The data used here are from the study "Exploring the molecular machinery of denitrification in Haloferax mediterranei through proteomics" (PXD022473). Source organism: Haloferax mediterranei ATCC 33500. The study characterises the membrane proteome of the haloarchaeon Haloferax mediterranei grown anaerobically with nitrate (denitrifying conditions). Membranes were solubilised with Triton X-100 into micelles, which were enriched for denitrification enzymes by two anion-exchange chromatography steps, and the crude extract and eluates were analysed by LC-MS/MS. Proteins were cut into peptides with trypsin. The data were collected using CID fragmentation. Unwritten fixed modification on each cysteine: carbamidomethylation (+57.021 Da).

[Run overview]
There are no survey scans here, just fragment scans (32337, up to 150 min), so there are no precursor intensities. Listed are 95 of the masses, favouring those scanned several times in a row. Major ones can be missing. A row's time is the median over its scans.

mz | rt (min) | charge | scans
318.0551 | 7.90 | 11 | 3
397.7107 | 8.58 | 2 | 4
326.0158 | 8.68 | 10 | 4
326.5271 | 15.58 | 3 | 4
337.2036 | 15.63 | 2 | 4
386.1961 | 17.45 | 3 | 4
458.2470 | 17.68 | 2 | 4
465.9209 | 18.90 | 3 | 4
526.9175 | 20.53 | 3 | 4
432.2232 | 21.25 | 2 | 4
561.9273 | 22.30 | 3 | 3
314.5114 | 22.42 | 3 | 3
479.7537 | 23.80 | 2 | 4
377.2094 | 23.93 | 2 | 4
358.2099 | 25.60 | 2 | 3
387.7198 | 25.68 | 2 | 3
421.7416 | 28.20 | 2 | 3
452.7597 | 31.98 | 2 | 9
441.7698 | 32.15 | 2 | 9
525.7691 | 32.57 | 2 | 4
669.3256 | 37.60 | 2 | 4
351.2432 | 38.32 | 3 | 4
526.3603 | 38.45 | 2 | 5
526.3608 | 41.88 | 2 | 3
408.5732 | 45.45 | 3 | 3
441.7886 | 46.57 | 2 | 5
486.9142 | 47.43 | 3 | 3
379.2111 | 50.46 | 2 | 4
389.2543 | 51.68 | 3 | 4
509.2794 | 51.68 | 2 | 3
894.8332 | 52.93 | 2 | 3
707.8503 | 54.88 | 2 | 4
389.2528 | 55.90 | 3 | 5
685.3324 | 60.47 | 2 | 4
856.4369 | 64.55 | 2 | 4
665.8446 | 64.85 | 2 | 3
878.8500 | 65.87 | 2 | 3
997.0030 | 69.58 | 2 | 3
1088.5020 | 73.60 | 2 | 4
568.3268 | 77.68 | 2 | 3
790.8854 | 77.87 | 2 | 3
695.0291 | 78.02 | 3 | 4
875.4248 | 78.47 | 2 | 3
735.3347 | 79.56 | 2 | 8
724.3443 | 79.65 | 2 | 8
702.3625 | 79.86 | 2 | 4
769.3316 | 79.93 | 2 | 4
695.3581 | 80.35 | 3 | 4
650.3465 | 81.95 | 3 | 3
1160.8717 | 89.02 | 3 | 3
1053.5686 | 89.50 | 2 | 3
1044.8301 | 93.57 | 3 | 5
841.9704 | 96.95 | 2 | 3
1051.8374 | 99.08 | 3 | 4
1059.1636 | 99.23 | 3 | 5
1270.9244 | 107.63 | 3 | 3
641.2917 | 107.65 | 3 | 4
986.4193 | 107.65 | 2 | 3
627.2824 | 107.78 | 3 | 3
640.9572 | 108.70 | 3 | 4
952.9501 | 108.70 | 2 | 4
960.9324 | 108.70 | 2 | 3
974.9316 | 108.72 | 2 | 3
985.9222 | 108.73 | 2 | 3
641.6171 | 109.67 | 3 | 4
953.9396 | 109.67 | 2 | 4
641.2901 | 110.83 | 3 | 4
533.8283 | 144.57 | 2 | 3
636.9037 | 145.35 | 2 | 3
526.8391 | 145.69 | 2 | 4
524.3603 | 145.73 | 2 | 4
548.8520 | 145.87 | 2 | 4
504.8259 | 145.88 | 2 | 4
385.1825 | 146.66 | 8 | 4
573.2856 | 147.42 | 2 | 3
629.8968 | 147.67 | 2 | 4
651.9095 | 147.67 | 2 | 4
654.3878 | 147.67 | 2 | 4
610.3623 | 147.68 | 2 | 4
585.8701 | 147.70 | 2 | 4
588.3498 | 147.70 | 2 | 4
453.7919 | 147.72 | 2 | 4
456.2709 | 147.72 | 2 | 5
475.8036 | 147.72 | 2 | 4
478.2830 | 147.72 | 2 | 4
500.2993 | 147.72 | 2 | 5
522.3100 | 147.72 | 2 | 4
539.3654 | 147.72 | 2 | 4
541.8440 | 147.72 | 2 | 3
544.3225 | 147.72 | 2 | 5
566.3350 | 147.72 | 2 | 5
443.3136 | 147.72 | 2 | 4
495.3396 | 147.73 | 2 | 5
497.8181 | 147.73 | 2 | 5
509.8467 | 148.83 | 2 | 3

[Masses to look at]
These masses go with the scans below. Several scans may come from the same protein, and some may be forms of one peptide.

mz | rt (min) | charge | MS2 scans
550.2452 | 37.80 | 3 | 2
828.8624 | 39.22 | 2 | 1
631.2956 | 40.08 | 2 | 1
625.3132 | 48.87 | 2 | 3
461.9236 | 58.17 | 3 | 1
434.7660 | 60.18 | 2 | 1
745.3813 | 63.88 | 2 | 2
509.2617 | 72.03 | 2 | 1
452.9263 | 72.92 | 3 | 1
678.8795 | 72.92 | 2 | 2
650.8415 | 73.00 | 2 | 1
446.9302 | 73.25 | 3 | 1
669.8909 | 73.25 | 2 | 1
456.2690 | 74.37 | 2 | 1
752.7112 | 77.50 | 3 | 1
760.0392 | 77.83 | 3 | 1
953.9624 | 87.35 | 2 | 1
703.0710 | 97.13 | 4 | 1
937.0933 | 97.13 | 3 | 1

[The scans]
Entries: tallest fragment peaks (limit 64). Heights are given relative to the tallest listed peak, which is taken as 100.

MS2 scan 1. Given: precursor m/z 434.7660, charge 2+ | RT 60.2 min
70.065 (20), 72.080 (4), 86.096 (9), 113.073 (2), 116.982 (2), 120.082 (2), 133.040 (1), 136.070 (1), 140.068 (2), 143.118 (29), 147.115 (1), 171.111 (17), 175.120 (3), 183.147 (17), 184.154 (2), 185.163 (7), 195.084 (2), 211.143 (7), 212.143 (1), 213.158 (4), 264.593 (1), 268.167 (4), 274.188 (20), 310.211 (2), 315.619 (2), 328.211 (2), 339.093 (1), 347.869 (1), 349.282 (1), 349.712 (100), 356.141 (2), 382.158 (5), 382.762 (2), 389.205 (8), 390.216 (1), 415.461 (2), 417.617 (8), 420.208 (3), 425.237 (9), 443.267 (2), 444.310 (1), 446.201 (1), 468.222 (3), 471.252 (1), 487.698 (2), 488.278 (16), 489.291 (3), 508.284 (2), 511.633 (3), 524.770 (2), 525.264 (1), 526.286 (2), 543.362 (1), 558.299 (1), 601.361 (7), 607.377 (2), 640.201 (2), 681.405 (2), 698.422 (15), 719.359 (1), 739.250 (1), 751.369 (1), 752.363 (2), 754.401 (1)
Marked peaks: imm P at 70.065 | imm V at 72.080 | imm L/I at 86.096 | a2 at 143.118 | b2 at 171.111 | y1 at 175.120 | int(LV-CO) at 185.163 | int(LP) at 211.143 | int(LV) at 213.158 | b3 at 268.167 | y2 at 274.188 | int(PLV) at 310.211 | y6++ at 349.712 | int(PLVD) at 425.237 | y4-NH3 at 471.252 | y4 at 488.278 | y5 at 601.361 | y6-NH3 at 681.405 | y6 at 698.422
Plausible peptides: {"GLPLVDVR": 0.99}

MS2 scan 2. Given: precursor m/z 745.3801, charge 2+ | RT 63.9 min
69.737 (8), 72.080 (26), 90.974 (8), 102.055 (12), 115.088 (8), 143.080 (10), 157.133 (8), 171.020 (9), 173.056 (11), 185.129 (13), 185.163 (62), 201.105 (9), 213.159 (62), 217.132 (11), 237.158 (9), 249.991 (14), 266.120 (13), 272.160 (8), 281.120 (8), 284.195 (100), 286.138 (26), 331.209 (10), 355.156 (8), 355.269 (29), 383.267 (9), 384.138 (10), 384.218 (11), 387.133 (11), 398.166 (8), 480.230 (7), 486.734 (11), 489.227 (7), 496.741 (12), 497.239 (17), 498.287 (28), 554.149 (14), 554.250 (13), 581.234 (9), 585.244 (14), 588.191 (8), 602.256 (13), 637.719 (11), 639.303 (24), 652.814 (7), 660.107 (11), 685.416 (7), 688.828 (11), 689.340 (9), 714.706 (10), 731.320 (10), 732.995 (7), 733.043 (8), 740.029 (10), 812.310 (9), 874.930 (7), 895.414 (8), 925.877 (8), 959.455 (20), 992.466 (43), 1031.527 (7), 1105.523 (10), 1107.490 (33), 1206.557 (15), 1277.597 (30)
Marked peaks: imm V at 72.080 | a2 at 185.163 | b2 at 213.159 | b3 at 284.195 | int(AVD) at 286.138 | a4 at 355.269 | b4 at 383.267 | y9++ at 496.741 | b5 at 498.287 | y10++ at 554.250 | y12++ at 639.303 | y13++ at 688.828 | y8 at 895.414 | y9 at 992.466 | y10 at 1107.490 | y11 at 1206.557 | y12 at 1277.597
Plausible peptides: {"IVAVDPDDAFSNVK": 0.90}

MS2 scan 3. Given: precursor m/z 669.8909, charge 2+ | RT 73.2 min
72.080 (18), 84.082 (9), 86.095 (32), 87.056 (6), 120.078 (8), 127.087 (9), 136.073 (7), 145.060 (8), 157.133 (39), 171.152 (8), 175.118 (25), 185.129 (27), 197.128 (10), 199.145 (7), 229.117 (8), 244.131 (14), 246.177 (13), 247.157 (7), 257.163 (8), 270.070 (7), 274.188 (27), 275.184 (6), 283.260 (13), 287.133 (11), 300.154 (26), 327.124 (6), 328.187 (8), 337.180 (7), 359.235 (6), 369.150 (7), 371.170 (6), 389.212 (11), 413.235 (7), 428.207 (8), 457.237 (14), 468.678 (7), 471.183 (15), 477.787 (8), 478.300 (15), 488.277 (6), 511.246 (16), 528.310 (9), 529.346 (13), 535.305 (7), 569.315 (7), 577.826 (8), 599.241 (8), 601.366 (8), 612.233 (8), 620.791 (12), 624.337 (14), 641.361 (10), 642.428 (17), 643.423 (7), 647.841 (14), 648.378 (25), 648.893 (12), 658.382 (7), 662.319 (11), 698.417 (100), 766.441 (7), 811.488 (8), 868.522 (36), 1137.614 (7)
Against scan 1, the neutral mass is about 470.25 Da heavier. Shared peaks include that scan's y1, y2, y4, y5 and y6. Shifted by that mass: that scan's b2 to 641.361 (b6 here).
Marked peaks: imm V at 72.080 | imm L/I at 86.095 | a2 at 157.133 | y1 at 175.118 | b2 at 185.129 | int(ID) at 229.117 | y2-NH3 at 257.163 | y2 at 274.188 | int(DK[+43.0058]) at 287.133 | b3 at 300.154 | int(LVD) at 328.187 | y3 at 389.212 | int(IDK[+43.0058]G) at 457.237 | y4 at 488.277 | b5-NH3 at 511.246 | y10-NH3++ at 569.315 | y10++ at 577.826 | y5 at 601.366 | b6-NH3 at 624.337 | b6 at 641.361 | y6 at 698.417 | y7 at 811.488 | y8 at 868.522 | y10-NH3 at 1137.614
Plausible peptides: {"AIDK[+43.0058]GLPLVDVR": 0.90}

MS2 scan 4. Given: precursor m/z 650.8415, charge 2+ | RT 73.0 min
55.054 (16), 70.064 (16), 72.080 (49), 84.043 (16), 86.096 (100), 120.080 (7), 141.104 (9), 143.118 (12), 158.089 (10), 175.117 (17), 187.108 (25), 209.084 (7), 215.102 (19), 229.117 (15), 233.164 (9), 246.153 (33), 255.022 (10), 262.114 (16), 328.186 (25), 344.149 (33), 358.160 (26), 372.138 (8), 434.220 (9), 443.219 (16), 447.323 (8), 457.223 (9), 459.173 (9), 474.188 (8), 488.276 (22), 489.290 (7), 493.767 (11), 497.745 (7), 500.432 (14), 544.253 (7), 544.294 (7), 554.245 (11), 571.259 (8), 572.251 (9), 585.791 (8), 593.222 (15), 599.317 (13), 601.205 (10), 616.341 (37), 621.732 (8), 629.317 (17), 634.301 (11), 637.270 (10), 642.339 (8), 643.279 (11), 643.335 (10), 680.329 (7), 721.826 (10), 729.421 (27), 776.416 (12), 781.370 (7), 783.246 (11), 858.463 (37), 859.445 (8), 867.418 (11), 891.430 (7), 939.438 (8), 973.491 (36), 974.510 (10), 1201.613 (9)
Marked peaks: imm V at 72.080 | imm E-H2O at 84.043 | imm L/I at 86.096 | y1 at 175.117 | a2 at 187.108 | b2 at 215.102 | int(DI) at 229.117 | y2 at 246.153 | b3 at 328.186 | int(IDE) at 358.160 | b4 at 443.219 | y4 at 488.276 | b5-H2O at 554.245 | b5 at 572.251 | y5-NH3 at 599.317 | y5 at 616.341 | precursor-NH3++ at 642.339 | y6 at 729.421 | y7 at 858.463 | y8 at 973.491 | y10 at 1201.613
Plausible peptides: {"VDIDELQELAR": 0.99}

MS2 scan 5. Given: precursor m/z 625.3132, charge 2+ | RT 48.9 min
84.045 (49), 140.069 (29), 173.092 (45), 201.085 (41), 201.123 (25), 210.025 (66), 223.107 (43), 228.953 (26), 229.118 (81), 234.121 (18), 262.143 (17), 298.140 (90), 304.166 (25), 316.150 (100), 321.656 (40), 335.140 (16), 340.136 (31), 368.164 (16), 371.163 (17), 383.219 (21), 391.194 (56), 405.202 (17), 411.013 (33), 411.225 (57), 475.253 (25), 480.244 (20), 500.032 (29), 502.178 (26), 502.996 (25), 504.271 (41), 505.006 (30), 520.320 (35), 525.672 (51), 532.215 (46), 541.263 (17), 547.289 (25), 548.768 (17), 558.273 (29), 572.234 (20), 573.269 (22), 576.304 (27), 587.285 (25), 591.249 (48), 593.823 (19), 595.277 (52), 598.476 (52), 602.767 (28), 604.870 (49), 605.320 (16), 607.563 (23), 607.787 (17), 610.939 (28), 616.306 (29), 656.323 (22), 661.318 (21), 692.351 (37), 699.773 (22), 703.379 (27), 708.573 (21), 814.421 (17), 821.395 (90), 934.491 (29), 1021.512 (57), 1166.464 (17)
Marked peaks: imm E-H2O at 84.045 | a2 at 201.123 | b2 at 229.118 | b3-H2O at 298.140 | y2 at 304.166 | b3 at 316.150 | y3 at 391.194 | b4-H2O at 411.225 | y4 at 504.271 | b5 at 558.273 | y5 at 605.320 | precursor-H2O++ at 616.306 | y6 at 692.351 | y7 at 821.395 | y8 at 934.491 | y9 at 1021.512
Plausible peptides: {"LDSIESTLSER": 0.90}

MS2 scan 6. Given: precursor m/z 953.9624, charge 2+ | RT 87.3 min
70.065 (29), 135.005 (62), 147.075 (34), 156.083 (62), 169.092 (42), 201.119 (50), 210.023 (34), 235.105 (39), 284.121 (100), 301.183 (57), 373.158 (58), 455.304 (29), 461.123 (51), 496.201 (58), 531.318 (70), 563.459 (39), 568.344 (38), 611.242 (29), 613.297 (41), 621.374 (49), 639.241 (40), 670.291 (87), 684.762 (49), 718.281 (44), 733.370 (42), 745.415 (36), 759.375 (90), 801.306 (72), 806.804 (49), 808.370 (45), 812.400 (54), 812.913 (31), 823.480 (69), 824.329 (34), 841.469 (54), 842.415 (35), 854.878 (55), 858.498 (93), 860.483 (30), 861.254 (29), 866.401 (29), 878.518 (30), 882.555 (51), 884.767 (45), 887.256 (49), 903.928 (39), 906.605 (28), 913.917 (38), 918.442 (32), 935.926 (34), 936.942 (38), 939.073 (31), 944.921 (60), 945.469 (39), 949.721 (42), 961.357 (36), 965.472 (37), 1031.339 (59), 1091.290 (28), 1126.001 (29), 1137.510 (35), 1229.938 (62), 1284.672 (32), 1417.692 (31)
Marked peaks: imm P at 70.065 | b3 at 284.121 | b5 at 496.201 | y5 at 531.318 | y7 at 745.415 | y14++ at 812.400 | y8-NH3 at 841.469 | y8 at 858.498 | y16++ at 918.442
Plausible peptides: {"APDPDEFNYLDVATIAR": 0.90}

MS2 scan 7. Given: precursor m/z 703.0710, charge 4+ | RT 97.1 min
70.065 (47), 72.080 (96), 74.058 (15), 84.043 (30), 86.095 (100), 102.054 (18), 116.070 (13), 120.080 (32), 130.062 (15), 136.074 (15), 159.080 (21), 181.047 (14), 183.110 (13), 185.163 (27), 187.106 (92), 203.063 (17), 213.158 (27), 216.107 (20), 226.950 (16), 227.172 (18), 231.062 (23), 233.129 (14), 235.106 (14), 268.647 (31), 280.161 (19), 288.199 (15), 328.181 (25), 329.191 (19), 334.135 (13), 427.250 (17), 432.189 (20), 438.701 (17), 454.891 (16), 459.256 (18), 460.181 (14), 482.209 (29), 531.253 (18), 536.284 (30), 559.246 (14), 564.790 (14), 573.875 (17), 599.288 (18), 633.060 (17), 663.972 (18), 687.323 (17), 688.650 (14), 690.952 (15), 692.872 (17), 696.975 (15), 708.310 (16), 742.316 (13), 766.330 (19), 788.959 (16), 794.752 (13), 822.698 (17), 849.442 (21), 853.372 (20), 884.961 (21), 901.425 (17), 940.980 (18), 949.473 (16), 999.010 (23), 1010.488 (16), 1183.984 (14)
Marked peaks: imm P at 70.065 | imm V at 72.080 | imm E-H2O at 84.043 | imm L/I at 86.095 | imm E at 102.054 | imm F at 120.080 | imm Y at 136.074 | a2 at 187.106 | y4++ at 268.647 | b3 at 328.181 | b4 at 427.250 | int(SADW) at 460.181 | y8-H2O++ at 482.209 | y4 at 536.284 | y18+++ at 742.316 | y6 at 766.330 | y7 at 853.372
Plausible peptides: {"DVLVSADWVESHLDDFQSDDPTYR": 0.90}

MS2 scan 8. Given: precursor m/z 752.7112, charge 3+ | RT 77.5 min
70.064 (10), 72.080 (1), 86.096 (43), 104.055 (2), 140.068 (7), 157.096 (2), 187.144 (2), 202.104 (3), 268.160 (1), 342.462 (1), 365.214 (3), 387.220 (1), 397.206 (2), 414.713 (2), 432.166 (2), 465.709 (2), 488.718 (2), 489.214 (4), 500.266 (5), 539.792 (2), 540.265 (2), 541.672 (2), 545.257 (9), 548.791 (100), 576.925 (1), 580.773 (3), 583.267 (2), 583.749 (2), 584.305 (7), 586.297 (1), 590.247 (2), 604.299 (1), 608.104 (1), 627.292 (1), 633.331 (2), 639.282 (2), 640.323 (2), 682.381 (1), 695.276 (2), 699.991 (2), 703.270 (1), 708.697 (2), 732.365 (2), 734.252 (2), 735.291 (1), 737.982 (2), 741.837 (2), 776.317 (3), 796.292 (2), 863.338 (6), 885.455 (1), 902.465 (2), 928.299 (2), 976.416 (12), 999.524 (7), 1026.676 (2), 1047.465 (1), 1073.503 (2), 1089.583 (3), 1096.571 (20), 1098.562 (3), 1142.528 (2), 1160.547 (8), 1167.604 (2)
Marked peaks: imm P at 70.064 | imm L/I at 86.096 | a2 at 157.096 | int(PPGL) at 365.214 | y7-NH3++ at 414.713 | y9++ at 500.266 | y10-H2O++ at 539.792 | y10++ at 548.791 | y11++ at 584.305 | y5-H2O at 586.297 | b5 at 590.247 | y5 at 604.299 | y6 at 732.365 | b8 at 863.338 | y8-NH3 at 885.455 | y8 at 902.465 | b9 at 976.416 | y9 at 999.524 | y10 at 1096.571 | b11-H2O at 1142.528 | b11 at 1160.547 | y11 at 1167.604
Plausible peptides: {"SPEEFSGEILAPPGLQETAQR": 0.90}

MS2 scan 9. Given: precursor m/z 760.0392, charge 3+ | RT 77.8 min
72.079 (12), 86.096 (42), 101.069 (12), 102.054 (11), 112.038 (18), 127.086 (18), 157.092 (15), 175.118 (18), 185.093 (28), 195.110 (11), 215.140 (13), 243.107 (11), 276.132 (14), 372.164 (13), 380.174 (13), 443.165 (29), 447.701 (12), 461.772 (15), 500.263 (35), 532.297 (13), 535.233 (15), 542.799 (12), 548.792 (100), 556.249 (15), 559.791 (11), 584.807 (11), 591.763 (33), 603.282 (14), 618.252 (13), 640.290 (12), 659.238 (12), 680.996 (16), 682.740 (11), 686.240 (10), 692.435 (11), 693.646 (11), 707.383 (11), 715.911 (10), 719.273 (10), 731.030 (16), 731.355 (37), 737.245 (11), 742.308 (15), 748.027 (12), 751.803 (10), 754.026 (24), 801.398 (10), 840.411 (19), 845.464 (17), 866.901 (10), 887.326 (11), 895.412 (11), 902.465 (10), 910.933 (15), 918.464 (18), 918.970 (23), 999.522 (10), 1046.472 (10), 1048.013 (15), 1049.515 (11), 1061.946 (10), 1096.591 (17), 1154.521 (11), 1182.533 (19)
Marked peaks: imm L/I at 86.096 | imm E at 102.054 | y1 at 175.118 | b2 at 185.093 | y9++ at 500.263 | y10++ at 548.792 | y20+++ at 731.030 | precursor-H2O+++ at 754.026 | y7 at 845.464 | y8 at 902.465 | y17++ at 918.464 | y17++ M+1 at 918.970 | y9 at 999.522 | y10 at 1096.591 | b11 at 1182.533
Plausible peptides: {"SPEEFSGEILAPPGLQETAQR + a sodium ion in place of a proton (+21.982 Da) (site open)": 0.40}

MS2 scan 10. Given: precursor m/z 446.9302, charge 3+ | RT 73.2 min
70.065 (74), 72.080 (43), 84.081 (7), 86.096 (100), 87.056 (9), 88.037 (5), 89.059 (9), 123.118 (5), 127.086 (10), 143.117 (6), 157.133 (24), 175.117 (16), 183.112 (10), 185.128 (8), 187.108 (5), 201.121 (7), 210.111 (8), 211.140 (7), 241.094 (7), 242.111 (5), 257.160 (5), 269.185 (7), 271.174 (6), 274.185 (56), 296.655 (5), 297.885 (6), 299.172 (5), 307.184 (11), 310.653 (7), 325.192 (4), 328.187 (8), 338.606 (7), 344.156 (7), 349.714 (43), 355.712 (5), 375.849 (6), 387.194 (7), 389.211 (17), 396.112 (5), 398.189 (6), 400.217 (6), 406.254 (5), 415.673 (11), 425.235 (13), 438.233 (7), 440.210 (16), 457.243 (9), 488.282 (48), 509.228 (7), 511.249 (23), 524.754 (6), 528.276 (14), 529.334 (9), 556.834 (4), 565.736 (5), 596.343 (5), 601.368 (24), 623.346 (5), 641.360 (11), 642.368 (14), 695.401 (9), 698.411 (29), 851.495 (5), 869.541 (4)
Same neutral mass as scan 3, in a different charge state and at about the same time. Shared peaks include scan 3's b2, b6, y1, y2, y3, y4, y5 and y6.
Marked peaks: imm P at 70.065 | imm V at 72.080 | imm L/I at 86.096 | a2 at 157.133 | y1 at 175.117 | b2 at 185.128 | y2-NH3 at 257.160 | y2 at 274.185 | int(LVD) at 328.187 | int(DK[+43.0058]G) at 344.156 | y6++ at 349.714 | y3 at 389.211 | int(IDK[+43.0058]) at 400.217 | y7++ at 406.254 | int(PLVD) at 425.235 | y4 at 488.282 | b5-NH3 at 511.249 | b5 at 528.276 | y5 at 601.368 | b6-H2O at 623.346 | b6 at 641.360 | y6 at 698.411 | b8 at 851.495
Plausible peptides: {"AIDK[+43.0058]GLPLVDVR": 0.75, "[+43.0058]-AIDKGLPLVDVR": 0.10}
Same sequence; the site is what is uncertain.

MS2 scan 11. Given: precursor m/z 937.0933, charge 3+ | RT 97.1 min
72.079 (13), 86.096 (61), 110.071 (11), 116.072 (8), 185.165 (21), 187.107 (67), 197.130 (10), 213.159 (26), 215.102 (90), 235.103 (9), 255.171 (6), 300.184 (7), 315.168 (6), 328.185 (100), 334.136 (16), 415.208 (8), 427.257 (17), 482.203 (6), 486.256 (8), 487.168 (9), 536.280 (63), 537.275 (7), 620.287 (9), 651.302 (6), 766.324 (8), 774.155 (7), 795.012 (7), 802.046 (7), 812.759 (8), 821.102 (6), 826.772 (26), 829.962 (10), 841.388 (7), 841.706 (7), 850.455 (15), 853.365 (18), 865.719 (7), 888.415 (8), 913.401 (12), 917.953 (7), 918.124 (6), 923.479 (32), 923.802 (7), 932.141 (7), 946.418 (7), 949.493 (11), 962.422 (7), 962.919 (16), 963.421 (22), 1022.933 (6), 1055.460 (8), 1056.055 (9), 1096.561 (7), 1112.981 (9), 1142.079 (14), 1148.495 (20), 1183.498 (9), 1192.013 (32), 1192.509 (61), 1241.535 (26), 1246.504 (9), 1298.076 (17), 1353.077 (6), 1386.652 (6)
The same neutral mass as scan 7, at another charge and at about the same time. Shared peaks include scan 7's b3, b4, y4, y6 and y7.
Marked peaks: imm V at 72.079 | imm L/I at 86.096 | imm H at 110.071 | int(VL-CO) at 185.165 | a2 at 187.107 | int(VL) at 213.159 | b2 at 215.102 | b3 at 328.185 | b4 at 427.257 | y8-H2O++ at 482.203 | y4 at 536.280 | y5 at 651.302 | y6 at 766.324 | b15++ at 841.388 | y7 at 853.365 | y22+++ at 865.719 | y16++ at 962.422 | y8-H2O at 963.421 | y17++ at 1055.460 | y18++ at 1112.981 | y19++ at 1148.495 | y20-NH3++ at 1183.498 | y20++ at 1192.013 | y20++ M+1 at 1192.509 | y21++ at 1241.535 | y22++ at 1298.076
Plausible peptides: {"DVLVSADWVESHLDDFQSDDPTYR": 0.99}

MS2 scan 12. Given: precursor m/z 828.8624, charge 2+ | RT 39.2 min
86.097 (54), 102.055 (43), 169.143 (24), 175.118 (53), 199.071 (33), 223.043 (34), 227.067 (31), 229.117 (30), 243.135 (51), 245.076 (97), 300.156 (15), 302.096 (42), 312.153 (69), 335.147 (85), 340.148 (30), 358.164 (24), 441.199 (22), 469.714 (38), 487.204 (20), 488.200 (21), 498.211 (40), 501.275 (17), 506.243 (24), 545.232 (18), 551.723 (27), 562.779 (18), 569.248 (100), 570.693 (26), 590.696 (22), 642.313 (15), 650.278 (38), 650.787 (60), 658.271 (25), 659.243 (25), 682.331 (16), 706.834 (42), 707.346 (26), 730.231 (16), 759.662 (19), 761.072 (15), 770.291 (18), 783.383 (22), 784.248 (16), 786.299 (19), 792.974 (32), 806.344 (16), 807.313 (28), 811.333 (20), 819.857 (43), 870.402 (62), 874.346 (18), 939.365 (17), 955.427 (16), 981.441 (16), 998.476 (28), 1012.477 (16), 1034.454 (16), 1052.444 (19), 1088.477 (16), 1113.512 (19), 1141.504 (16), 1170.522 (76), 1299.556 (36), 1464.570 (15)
Marked peaks: imm L/I at 86.097 | a1 at 102.055 | y1 at 175.118 | b2-H2O at 227.067 | int(DI) at 229.117 | int(IE) at 243.135 | b2 at 245.076 | int(IEG) at 300.156 | int(EGD) at 302.096 | y2 at 335.147 | b3-H2O at 340.148 | b3 at 358.164 | b4 at 487.204 | y3 at 498.211 | y4 at 569.248 | y11++ at 650.278 | b6 at 659.243 | y5 at 682.331 | y12++ at 706.834 | b7-NH3 at 770.291 | y6 at 783.383 | precursor-H2O++ at 819.857 | y7 at 870.402 | b8 at 874.346 | y8-NH3 at 981.441 | y8 at 998.476 | b10 at 1088.477 | y9 at 1113.512 | b11-H2O at 1141.504 | y10 at 1170.522 | y11 at 1299.556 | b13-H2O at 1464.570
Plausible peptides: {"EDIEGDQSTIAYCR": 0.99}

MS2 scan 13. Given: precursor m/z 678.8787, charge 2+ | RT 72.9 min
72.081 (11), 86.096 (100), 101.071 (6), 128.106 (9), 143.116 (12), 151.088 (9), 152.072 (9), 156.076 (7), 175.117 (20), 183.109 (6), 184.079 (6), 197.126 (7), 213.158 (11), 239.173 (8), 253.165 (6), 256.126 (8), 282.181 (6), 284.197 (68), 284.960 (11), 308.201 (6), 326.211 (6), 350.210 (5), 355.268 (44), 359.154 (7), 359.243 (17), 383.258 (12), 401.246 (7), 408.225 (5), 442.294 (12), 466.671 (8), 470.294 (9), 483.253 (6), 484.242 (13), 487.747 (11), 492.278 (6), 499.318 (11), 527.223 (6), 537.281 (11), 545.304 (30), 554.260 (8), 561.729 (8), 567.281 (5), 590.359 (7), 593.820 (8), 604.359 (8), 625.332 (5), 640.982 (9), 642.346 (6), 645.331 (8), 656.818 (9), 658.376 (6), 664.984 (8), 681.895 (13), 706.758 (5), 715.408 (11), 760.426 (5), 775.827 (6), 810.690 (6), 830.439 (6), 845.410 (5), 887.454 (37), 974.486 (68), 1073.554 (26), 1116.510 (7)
Marked peaks: imm V at 72.081 | imm L/I at 86.096 | a2 at 143.116 | y1 at 175.117 | int(LV) at 213.158 | b3 at 284.197 | a4 at 355.268 | int(VSGD) at 359.154 | y3 at 359.243 | b4 at 383.258 | b5 at 470.294 | y10++ at 487.747 | y11++ at 537.281 | y5 at 545.304 | y12++ at 593.820 | b7 at 642.346 | y6 at 658.376 | y7 at 715.408 | y8 at 830.439 | y9 at 887.454 | y10 at 974.486 | y11 at 1073.554
Plausible peptides: {"LGLVSGDGLGEALR": 0.99}

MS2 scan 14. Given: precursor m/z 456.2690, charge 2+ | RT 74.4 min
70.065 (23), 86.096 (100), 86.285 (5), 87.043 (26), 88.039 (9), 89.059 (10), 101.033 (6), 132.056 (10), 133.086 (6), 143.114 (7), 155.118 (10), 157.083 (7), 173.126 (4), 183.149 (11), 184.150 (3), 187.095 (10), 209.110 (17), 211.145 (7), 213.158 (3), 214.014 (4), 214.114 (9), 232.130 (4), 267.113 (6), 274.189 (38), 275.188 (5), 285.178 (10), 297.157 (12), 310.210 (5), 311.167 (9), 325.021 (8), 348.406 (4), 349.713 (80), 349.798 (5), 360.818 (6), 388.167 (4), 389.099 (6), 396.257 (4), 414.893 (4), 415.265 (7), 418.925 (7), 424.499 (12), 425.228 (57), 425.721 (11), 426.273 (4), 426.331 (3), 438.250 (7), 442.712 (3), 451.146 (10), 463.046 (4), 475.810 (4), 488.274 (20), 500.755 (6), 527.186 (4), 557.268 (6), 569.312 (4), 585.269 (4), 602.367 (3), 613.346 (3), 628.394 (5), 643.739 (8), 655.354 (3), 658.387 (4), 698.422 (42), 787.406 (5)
Relative to scan 1, this peptide measures about 43.01 Da heavier. The peaks in common include scan 1's y2, y4, y6 and y6++. Moved by the same mass: that scan's b2 to 214.114, b3 to 311.167.
Marked peaks: imm P at 70.065 | imm L/I at 86.096 | imm D at 88.039 | b1 at 101.033 | int(LV) at 213.158 | b2 at 214.114 | y2 at 274.189 | int(PLV) at 310.210 | b3 at 311.167 | y6++ at 349.713 | y4 at 488.274 | y6 at 698.422
Plausible peptides: {"[+43.0058]-GLPLVDVR": 0.75}

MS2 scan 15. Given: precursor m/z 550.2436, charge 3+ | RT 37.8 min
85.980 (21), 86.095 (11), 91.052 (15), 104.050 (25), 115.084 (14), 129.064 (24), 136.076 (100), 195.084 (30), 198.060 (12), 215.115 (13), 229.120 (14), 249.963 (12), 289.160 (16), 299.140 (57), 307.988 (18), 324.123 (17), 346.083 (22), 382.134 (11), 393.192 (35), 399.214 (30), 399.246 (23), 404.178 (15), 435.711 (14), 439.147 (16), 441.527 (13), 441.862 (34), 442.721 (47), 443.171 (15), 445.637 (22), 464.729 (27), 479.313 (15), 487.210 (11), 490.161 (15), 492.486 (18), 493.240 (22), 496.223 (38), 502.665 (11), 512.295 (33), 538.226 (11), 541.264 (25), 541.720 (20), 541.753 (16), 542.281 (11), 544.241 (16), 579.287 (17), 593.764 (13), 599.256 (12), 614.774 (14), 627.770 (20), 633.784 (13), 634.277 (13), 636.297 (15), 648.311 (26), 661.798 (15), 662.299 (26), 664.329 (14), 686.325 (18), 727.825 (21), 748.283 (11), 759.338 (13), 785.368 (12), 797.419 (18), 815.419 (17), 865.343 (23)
Marked peaks: imm L/I at 86.095 | imm M at 104.050 | imm Y at 136.076 | y2-NH3 at 215.115 | y3 at 289.160 | a2 at 299.140 | int(HED) at 382.134 | y7++ at 393.192 | y8++ at 442.721 | precursor-H2O+++ at 544.241 | y6 at 648.311 | y12++ at 661.798 | y7 at 785.368
Plausible peptides: {"YYGHEDVHLMN[+0.9840]GGR": 0.50}

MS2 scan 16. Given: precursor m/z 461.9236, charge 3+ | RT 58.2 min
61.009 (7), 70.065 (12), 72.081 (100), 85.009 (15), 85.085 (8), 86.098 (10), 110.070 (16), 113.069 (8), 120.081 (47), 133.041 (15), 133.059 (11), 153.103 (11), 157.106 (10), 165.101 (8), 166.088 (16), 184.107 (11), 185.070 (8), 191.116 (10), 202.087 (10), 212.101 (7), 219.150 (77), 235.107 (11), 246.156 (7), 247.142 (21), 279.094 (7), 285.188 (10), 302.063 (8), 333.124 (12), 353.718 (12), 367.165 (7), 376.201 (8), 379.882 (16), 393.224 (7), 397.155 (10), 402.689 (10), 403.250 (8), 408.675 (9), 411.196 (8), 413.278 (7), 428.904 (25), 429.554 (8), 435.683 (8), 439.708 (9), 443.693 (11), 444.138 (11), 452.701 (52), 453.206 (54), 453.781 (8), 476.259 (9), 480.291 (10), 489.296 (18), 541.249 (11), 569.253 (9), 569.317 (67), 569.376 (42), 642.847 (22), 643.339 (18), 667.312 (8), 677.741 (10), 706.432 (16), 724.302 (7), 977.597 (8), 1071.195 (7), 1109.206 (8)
Marked peaks: imm P at 70.065 | imm V at 72.081 | imm L/I at 86.098 | imm H at 110.070 | imm F at 120.081 | imm C(cam) at 133.041 | y1-H2O at 157.106 | a2 at 219.150 | y2 at 246.156 | b2 at 247.142 | y5++ at 285.188 | int(CAT) at 333.124 | y6++ at 353.718 | y7++ at 403.250 | y8++ at 453.781 | y9-H2O++ at 480.291 | y9++ at 489.296 | y10++ at 569.317 | y5 at 569.376 | y11++ at 642.847 | y6 at 706.432 | y9 at 977.597
Plausible peptides: {"VFCATVHPLLAR": 0.99}

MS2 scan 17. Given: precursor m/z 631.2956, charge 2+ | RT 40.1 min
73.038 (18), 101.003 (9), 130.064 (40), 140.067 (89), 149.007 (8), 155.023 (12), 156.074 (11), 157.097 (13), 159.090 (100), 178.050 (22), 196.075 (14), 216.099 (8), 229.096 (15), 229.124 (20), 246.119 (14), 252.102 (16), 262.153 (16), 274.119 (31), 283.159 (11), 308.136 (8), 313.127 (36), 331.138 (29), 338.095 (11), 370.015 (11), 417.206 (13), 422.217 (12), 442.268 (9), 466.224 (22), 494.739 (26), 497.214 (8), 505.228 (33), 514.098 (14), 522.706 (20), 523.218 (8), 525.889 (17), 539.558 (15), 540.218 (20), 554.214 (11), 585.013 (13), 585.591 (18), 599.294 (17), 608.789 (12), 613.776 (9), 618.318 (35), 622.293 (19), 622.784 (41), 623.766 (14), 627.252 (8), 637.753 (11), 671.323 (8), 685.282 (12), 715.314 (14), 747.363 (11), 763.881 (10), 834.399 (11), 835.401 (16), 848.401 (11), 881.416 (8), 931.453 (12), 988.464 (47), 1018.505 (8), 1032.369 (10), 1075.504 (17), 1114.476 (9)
Marked peaks: imm W at 159.090 | y2 at 262.153 | b2 at 274.119 | b3-H2O at 313.127 | b3 at 331.138 | y8++ at 466.224 | y9++ at 494.739 | b5-H2O at 497.214 | y4 at 505.228 | y5 at 618.318 | precursor-H2O++ at 622.293 | precursor-NH3++ at 622.784 | y6 at 747.363 | y7 at 834.399 | y8 at 931.453 | y9 at 988.464 | y10 at 1075.504
Plausible peptides: {"WSGPSELNESR": 0.99}

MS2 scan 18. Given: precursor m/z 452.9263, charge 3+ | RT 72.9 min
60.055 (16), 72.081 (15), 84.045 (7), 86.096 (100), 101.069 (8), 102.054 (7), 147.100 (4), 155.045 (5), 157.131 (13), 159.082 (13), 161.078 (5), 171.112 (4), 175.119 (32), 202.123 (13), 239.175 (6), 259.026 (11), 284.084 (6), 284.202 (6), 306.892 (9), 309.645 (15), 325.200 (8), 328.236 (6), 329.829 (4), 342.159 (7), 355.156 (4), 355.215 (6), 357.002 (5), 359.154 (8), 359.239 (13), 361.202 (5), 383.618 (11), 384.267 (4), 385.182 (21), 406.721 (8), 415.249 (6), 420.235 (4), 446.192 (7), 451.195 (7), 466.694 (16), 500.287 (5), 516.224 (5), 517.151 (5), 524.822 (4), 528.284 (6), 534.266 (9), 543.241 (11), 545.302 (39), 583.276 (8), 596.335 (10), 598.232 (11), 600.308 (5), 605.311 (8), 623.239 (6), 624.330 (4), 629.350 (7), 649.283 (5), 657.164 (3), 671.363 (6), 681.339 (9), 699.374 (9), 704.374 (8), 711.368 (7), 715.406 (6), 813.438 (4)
Same neutral mass as scan 13, at another charge and at about the same time. Shared peaks include scan 13's b3, y1, y3, y5 and y7.
Marked peaks: imm V at 72.081 | imm E-H2O at 84.045 | imm L/I at 86.096 | imm E at 102.054 | b2 at 171.112 | y1 at 175.119 | b3 at 284.202 | int(VSGD) at 359.154 | y3 at 359.239 | y8-H2O++ at 406.721 | y5-NH3 at 528.284 | y5 at 545.302 | b7-H2O at 624.330 | b8 at 699.374 | y7 at 715.406
Plausible peptides: {"LGLVSGDGLGEALR": 0.90}

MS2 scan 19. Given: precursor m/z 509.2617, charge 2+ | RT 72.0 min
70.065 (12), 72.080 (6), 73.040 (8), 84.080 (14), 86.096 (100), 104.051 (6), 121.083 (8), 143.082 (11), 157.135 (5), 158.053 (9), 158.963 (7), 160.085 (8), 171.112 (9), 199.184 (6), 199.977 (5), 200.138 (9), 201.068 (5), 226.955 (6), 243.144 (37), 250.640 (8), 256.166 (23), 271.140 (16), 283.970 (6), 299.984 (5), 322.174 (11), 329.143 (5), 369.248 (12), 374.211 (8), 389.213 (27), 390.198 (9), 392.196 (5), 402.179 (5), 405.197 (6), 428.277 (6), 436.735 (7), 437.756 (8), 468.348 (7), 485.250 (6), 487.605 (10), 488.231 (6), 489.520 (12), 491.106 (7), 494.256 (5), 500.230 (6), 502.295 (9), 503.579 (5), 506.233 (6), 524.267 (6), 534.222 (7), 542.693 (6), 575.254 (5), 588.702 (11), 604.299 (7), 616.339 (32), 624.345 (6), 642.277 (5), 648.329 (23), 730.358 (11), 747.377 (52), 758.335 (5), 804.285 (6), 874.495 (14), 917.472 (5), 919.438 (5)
Marked peaks: imm V at 72.080 | a1 at 73.040 | imm L/I at 86.096 | imm M at 104.051 | b2 at 158.053 | int(GI) at 171.112 | a3 at 243.144 | b3 at 271.140 | y3 at 389.213 | b4 at 402.179 | y4 at 502.295 | y5 at 616.339 | y6-NH3 at 730.358 | y6 at 747.377 | y8 at 917.472
Plausible peptides: {"[+43.0058]-GGIMNIVDR": 0.85}

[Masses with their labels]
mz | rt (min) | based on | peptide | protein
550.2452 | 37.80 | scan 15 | YYGHEDVHLMN[+0.9840]GGR (only a guess) | Sulfurtransferase (M0J1Z1), if the peptide is right
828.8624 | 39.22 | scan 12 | EDIEGDQSTIAYCR | Sulfurtransferase (M0J1Z1)
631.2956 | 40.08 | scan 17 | WSGPSELNESR | Mn transporter (M0IKL1)
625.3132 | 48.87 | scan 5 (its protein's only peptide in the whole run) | LDSIESTLSER | Uncharacterized protein (I3R5A9) (rests on one peptide)
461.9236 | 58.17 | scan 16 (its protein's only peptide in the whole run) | VFCATVHPLLAR | prsA (rests on one peptide)
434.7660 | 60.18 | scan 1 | GLPLVDVR | Sulfurtransferase (M0J1Z1)
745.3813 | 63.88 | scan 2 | IVAVDPDDAFSNVK | trmB
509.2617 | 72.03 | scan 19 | [+43.0058]-GGIMNIVDR | Mn transporter (M0IKL1)
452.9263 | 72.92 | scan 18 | LGLVSGDGLGEALR | Mn transporter (M0IKL1)
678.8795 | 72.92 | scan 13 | LGLVSGDGLGEALR | Mn transporter (M0IKL1)
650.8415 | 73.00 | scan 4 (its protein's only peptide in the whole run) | VDIDELQELAR | trxA (rests on one peptide)
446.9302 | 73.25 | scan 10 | AIDK[+43.0058]GLPLVDVR (site uncertain) | Sulfurtransferase (M0J1Z1)
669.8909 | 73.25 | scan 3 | AIDK[+43.0058]GLPLVDVR | Sulfurtransferase (M0J1Z1)
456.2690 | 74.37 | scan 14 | [+43.0058]-GLPLVDVR (uncertain) | Sulfurtransferase (M0J1Z1), if the peptide is right
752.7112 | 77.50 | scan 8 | SPEEFSGEILAPPGLQETAQR | Sulfurtransferase (M0J1Z1)
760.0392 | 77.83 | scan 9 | SPEEFSGEILAPPGLQETAQR plus a sodium ion in place of a proton (+21.982 Da), site not determined (only a guess) | Sulfurtransferase (M0J1Z1), if the peptide is right
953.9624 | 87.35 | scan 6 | APDPDEFNYLDVATIAR | trmB
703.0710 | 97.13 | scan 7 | DVLVSADWVESHLDDFQSDDPTYR | Sulfurtransferase (M0J1Z1)
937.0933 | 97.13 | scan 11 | DVLVSADWVESHLDDFQSDDPTYR | Sulfurtransferase (M0J1Z1)

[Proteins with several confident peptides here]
- Scans 1, 3, 7, 8, 10, 11 and 12: 5 peptides of Sulfurtransferase (C439_10270, M0J1Z1). These scans cover residues 19-42, 173-205 and 240-253 of its 296 residues. Scans 9, 14 and 15 may belong here too.
- Scans 2 and 6: 2 peptides of ArsR family transcriptional regulator (trmB, I3R819). These scans cover residues 74-87 and 171-187 of its 353 residues.
- Scans 13, 17, 18 and 19: 3 peptides of Mn transporter (C439_18528, M0IKL1). These scans cover residues 2-10, 65-78 and 217-227 of its 409 residues.